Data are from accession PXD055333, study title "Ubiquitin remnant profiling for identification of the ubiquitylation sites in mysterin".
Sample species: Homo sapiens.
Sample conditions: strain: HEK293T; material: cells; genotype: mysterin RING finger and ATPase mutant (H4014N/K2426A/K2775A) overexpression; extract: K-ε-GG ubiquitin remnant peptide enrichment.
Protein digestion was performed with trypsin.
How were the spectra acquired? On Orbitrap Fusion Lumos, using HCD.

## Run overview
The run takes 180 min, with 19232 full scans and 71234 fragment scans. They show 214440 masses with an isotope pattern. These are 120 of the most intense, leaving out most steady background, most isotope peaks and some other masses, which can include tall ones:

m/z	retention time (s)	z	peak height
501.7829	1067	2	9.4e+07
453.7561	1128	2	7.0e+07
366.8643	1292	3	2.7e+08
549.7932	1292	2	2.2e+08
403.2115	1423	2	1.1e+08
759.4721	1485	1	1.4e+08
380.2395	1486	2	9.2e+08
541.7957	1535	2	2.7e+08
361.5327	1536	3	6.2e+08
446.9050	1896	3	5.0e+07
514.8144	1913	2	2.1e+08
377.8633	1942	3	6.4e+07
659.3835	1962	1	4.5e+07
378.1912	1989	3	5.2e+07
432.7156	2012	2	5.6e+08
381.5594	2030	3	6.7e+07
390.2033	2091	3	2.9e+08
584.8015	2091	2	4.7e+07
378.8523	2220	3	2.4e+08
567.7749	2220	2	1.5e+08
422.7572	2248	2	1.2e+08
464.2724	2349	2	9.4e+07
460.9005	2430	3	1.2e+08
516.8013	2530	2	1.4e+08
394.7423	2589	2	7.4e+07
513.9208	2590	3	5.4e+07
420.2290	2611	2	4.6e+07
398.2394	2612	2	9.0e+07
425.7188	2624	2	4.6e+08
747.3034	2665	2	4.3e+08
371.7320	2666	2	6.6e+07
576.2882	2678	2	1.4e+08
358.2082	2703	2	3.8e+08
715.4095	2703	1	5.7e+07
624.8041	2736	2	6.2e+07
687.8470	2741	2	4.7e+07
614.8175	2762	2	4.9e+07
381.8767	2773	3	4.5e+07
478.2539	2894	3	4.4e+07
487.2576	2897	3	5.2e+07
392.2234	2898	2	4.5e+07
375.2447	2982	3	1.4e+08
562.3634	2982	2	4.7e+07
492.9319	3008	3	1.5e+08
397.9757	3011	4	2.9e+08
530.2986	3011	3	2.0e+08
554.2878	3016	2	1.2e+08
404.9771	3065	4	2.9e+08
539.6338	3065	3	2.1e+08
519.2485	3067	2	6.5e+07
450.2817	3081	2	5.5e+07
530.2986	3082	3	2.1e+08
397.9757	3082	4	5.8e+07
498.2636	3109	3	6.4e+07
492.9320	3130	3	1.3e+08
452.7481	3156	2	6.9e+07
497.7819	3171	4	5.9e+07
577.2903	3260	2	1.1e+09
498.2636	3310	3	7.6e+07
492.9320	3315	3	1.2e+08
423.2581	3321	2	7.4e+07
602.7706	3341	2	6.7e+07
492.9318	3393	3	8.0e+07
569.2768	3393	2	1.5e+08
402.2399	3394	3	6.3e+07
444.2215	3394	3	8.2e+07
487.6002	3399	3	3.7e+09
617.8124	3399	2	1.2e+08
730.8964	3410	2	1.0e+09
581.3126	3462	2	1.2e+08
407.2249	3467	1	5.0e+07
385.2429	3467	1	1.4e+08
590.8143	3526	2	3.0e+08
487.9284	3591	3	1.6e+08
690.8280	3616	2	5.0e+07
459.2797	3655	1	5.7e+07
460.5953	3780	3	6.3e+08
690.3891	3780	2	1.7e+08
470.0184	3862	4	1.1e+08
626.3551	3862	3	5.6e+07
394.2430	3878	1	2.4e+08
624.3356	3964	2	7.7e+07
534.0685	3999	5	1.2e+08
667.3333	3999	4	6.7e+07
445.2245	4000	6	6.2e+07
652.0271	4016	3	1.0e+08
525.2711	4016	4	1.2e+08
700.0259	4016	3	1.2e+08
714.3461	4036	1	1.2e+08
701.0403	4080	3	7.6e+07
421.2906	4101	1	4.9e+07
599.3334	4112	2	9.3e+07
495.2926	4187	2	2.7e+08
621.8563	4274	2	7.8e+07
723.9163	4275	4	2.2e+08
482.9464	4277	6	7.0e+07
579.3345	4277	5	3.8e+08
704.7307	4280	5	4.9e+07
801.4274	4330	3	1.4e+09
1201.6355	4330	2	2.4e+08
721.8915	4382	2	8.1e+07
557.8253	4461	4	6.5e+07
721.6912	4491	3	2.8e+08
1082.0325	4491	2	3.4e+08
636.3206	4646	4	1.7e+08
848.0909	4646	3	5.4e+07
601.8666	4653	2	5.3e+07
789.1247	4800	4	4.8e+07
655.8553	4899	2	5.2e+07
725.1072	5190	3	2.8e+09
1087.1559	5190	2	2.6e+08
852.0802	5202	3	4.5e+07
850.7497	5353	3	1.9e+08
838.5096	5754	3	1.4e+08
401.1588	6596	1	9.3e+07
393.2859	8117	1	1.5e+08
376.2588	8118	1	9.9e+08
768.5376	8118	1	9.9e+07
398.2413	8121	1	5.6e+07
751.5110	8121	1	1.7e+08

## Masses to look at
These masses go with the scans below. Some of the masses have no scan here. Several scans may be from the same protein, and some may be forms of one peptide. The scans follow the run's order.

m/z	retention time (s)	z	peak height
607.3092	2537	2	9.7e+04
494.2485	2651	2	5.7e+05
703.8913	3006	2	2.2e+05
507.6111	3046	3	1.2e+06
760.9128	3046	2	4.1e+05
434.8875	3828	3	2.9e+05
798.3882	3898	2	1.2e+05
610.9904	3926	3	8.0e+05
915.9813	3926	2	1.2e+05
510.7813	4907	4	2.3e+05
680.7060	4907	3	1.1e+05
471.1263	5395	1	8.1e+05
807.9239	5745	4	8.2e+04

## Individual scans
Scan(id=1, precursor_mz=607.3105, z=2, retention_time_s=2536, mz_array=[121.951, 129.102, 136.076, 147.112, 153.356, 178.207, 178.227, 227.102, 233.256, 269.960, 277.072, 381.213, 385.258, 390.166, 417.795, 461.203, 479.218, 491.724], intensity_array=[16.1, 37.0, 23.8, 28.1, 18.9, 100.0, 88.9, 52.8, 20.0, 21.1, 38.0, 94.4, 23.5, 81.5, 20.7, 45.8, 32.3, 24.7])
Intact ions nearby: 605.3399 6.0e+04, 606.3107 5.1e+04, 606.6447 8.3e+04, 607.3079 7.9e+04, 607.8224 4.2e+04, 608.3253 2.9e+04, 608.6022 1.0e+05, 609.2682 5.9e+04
Possible sequences: none found

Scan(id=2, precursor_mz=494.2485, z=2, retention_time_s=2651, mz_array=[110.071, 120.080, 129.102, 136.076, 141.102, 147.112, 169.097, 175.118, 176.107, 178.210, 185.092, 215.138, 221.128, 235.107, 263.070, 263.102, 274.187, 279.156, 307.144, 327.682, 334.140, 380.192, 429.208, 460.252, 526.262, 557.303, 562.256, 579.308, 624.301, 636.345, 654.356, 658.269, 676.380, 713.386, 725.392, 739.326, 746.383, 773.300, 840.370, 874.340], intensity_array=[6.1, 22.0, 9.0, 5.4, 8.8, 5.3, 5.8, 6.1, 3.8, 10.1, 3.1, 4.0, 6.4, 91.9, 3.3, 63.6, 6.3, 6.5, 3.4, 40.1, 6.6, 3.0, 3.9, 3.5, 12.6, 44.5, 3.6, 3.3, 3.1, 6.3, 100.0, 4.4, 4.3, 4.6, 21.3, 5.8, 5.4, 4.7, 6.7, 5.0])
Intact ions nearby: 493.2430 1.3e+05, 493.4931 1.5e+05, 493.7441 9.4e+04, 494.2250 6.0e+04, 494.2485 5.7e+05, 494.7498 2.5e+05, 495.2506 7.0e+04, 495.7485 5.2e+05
Possible sequences:
#1 DFAPPGQQK | confident
Source protein: Voltage-gated monoatomic cation channel TMEM109 (TMEM109, Q9BVC6)
Identified fragments:
120.080	imm(F)
129.102	y1-H2O
141.102	int AP-CO
147.112	y1
169.097	int AP
235.107	a2
263.102	b2
279.156	y5++
327.682	y6++
334.140	b3
380.192	int PPGQ
460.252	y4
557.303	y5
654.356	y6
725.392	y7

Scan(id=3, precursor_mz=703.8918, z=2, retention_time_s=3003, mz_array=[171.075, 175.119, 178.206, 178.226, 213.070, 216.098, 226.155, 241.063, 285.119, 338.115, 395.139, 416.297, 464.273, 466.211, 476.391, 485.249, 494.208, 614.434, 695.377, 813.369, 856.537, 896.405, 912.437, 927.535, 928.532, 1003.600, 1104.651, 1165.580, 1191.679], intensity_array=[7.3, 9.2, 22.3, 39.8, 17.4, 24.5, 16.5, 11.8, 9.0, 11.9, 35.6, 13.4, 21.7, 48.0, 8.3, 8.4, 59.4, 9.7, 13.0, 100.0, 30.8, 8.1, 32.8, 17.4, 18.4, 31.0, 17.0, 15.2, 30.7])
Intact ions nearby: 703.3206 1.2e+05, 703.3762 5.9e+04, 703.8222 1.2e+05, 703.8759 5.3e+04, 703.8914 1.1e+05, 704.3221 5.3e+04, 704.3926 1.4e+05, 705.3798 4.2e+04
Possible sequences:
#1 TNSTFNQVVLKR | confident
Source protein: Large ribosomal subunit protein eL18 (RPL18, Q07020)
Identified fragments:
175.119	y1
216.098	b2
285.119	b3-H2O
416.297	y3
614.434	y5
695.377	p-NH3++
856.537	y7
1003.600	y8
1104.651	y9
1191.679	y10

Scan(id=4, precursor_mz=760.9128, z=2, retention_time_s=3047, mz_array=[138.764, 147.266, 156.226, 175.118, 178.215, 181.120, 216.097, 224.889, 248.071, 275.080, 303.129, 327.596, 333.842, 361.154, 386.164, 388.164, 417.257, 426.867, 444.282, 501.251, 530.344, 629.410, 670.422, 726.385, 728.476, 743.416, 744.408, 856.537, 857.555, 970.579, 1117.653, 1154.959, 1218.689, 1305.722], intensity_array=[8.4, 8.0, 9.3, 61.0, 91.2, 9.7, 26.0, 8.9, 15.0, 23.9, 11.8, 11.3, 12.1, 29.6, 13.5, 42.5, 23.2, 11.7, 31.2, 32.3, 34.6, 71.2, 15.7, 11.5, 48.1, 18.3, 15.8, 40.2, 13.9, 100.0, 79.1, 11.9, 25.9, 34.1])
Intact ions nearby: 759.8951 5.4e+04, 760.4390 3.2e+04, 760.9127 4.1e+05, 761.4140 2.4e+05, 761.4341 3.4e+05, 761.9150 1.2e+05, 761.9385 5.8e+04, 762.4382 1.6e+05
Relative to scan 3, this peptide measures about 114.04 Da heavier. The peaks in common include scan 3's b2 and y1. Moved by the same mass: that scan's y3 to 530.344, y5 to 728.476, y7 to 970.579, y8 to 1117.653, y9 to 1218.689.
Possible sequences:
#1 TNSTFNQVVLK(+114.04)R | confident
Source protein: Large ribosomal subunit protein eL18 (RPL18, Q07020)
Identified fragments:
175.118	y1
216.097	b2
303.129	b3
386.164	b4-H2O
417.257	y2
530.344	y3
629.410	y4
728.476	y5
856.537	y6
970.579	y7
1117.653	y8
1218.689	y9
1305.722	y10

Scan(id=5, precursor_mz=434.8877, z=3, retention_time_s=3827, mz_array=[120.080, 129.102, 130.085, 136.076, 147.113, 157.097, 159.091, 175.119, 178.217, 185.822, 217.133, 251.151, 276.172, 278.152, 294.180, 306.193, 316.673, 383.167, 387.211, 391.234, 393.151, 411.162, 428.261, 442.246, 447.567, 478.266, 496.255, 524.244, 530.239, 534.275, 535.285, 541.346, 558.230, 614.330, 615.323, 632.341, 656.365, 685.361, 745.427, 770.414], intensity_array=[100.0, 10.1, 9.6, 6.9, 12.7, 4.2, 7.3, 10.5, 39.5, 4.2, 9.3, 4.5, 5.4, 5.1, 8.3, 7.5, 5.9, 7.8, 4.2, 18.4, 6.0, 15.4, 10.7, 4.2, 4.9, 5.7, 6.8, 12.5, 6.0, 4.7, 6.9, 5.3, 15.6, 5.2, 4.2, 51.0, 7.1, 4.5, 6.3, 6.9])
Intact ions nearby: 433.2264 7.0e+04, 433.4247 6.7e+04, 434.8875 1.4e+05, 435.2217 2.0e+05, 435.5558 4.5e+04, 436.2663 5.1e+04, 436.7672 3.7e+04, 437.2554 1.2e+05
Possible sequences: unknown

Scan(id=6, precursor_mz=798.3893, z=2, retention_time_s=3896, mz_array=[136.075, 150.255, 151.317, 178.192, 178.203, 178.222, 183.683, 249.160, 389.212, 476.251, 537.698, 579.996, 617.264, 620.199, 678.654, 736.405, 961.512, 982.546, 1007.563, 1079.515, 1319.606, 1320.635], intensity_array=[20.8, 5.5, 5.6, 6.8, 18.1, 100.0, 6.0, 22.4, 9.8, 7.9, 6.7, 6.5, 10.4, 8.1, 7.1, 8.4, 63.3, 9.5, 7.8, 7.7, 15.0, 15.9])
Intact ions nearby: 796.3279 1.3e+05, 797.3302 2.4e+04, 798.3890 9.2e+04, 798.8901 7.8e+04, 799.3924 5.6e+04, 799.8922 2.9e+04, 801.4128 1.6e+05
Possible sequences: not identified

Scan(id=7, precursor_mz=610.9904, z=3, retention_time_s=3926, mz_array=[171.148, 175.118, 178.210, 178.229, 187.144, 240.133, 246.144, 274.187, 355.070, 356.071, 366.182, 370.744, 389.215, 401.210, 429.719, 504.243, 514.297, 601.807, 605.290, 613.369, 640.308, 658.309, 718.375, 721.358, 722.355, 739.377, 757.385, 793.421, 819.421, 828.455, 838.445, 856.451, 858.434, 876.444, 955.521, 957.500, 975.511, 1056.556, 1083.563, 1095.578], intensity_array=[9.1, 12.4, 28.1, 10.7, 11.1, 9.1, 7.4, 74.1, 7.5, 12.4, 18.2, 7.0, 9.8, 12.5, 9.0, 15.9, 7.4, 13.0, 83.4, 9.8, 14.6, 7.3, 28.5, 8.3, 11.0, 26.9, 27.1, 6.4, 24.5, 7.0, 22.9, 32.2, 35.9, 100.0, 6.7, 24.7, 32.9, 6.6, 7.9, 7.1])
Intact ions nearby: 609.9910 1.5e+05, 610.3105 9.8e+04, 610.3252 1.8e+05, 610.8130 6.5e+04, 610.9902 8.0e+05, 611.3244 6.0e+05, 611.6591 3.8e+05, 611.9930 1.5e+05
Possible sequences:
#1 ENK(+114.04)TAVVVGTITDDVR | confident
Source protein: Large ribosomal subunit protein eL18 (RPL18, Q07020)
Identified fragments:
175.118	y1
274.187	y2
389.215	y3
401.210	y7-H2O++
429.719	y8-H2O++
504.243	y4
514.297	int K(+114.04)TAV
605.290	y5
640.308	b5-H2O
658.309	b5
718.375	y6
739.377	b6-H2O
757.385	b6
819.421	y7
828.455	a7
838.445	b7-H2O
856.451	b7
858.434	y8-H2O
876.444	y8
955.521	b8
957.500	y9-H2O
975.511	y9
1095.578	b10-H2O

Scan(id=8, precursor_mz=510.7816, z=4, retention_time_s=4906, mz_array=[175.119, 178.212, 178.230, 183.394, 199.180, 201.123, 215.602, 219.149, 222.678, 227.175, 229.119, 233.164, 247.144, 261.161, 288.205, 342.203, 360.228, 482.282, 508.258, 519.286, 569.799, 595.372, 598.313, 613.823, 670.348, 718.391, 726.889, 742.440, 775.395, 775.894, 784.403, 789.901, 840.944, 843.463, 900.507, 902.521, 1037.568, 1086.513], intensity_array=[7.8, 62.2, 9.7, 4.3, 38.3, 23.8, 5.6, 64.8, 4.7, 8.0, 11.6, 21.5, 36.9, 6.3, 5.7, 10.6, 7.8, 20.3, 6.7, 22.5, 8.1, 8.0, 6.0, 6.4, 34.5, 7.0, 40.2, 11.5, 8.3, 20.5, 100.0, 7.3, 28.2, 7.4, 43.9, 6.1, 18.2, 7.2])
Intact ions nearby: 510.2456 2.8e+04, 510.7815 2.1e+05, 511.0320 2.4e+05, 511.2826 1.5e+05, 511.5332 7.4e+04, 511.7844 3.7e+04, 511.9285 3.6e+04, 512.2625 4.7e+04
Possible sequences:
#1 VFLIDLNSTHGTFLGHIR | confident
Source protein: Nuclear inhibitor of protein phosphatase 1 (PPP1R8, Q12972)
Identified fragments:
175.119	y1
199.180	int LI-CO
201.123	int ID-CO
219.149	a2
227.175	int LI
229.119	int ID
233.164	int FL-CO
247.144	b2
261.161	int FL
288.205	y2
342.203	int LID
360.228	b3
482.282	y4
519.286	y9++
595.372	y5
670.348	y12++
726.889	y13++
742.440	y6
775.395	y14-H2O++
775.894	y14-NH3++
784.403	y14++
840.944	y15++
900.507	y8
1037.568	y9

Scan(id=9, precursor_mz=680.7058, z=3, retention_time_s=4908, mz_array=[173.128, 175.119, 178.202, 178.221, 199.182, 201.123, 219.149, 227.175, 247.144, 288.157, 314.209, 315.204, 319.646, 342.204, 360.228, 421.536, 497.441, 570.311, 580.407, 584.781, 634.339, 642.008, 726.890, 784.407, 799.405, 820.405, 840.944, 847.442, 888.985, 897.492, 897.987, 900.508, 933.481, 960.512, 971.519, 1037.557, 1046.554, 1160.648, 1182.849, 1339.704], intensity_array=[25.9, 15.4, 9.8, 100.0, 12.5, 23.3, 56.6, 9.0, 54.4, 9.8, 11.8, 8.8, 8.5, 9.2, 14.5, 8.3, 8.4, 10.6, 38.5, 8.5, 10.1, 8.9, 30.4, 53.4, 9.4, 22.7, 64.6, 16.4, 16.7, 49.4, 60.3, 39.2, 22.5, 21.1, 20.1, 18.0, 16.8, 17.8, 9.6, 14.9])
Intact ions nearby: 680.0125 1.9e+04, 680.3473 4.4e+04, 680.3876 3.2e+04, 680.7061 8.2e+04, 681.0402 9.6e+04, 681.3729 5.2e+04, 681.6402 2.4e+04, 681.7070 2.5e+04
Same neutral mass as scan 8, in a different charge state and at about the same time. The peaks in common include scan 8's b2, b3, y1, y8, y9, y13++, y14++ and y15++.
Possible sequences:
#1 VFLIDLNSTHGTFLGHIR | probable
Source protein: Nuclear inhibitor of protein phosphatase 1 (PPP1R8, Q12972)
Identified fragments:
175.119	y1
199.182	int LI-CO
219.149	a2
227.175	int LI
247.144	b2
342.204	int LID
360.228	b3
726.890	y13++
784.407	y14++
840.944	y15++
888.985	y16-NH3++
897.492	y16++
897.987	y16++ 13C
900.508	y8
933.481	b17++
1037.557	y9
1339.704	y12

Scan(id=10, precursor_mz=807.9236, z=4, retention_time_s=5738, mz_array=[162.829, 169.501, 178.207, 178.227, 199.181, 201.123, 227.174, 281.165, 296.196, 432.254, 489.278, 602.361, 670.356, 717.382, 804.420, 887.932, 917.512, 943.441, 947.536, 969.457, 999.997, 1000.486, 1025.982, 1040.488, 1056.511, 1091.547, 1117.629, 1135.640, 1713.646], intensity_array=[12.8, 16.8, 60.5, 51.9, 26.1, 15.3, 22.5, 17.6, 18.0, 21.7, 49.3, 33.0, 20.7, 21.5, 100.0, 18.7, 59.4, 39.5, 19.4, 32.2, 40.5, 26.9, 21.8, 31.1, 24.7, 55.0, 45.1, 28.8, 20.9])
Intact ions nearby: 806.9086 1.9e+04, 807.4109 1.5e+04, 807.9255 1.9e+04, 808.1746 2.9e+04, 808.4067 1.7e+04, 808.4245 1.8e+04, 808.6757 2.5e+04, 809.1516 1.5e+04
Possible sequences:
#1 LLNKPENC(+57.02)C(+57.02)GLK(+114.04)ESQILSLLSDIGSGIR | possible
#2 LLNK(+114.04)PENC(+57.02)C(+57.02)GLKESQILSLLSDIGSGIR | possible
The peaks do not settle the modification site.
Source protein: Inhibitor of nuclear factor kappa-B kinase subunit alpha (CHUK, O15111)
Identified fragments (best match):
199.181	a2
201.123	int LS
227.174	b2
432.254	y4
489.278	y5
602.361	y6
717.382	y7
804.420	y8
917.512	y9
943.441	b15++
999.997	b16++
1056.511	b17++
1091.547	b18-NH3++
1117.629	y11

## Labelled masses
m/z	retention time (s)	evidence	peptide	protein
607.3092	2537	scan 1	no label	-
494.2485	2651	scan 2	DFAPPGQQK	TMEM109
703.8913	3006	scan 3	TNSTFNQVVLKR	RPL18
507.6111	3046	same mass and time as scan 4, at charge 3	TNSTFNQVVLK(+114.04)R	RPL18
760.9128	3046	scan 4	TNSTFNQVVLK(+114.04)R	RPL18
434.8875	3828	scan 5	no label	-
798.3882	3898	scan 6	no label	-
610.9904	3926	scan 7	ENK(+114.04)TAVVVGTITDDVR	RPL18
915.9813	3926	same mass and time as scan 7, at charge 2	ENK(+114.04)TAVVVGTITDDVR	RPL18
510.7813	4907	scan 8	VFLIDLNSTHGTFLGHIR	PPP1R8
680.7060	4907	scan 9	VFLIDLNSTHGTFLGHIR	PPP1R8
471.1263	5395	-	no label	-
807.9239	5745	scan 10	LLNKPENC(+57.02)C(+57.02)GLK(+114.04)ESQILSLLSDIGSGIR (site uncertain)	CHUK

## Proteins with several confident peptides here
- Scans 3, 4 and 7: 2 peptides of Large ribosomal subunit protein eL18 (RPL18, Q07020). These scans cover residues 39-50 and 76-91 of its 188 residues.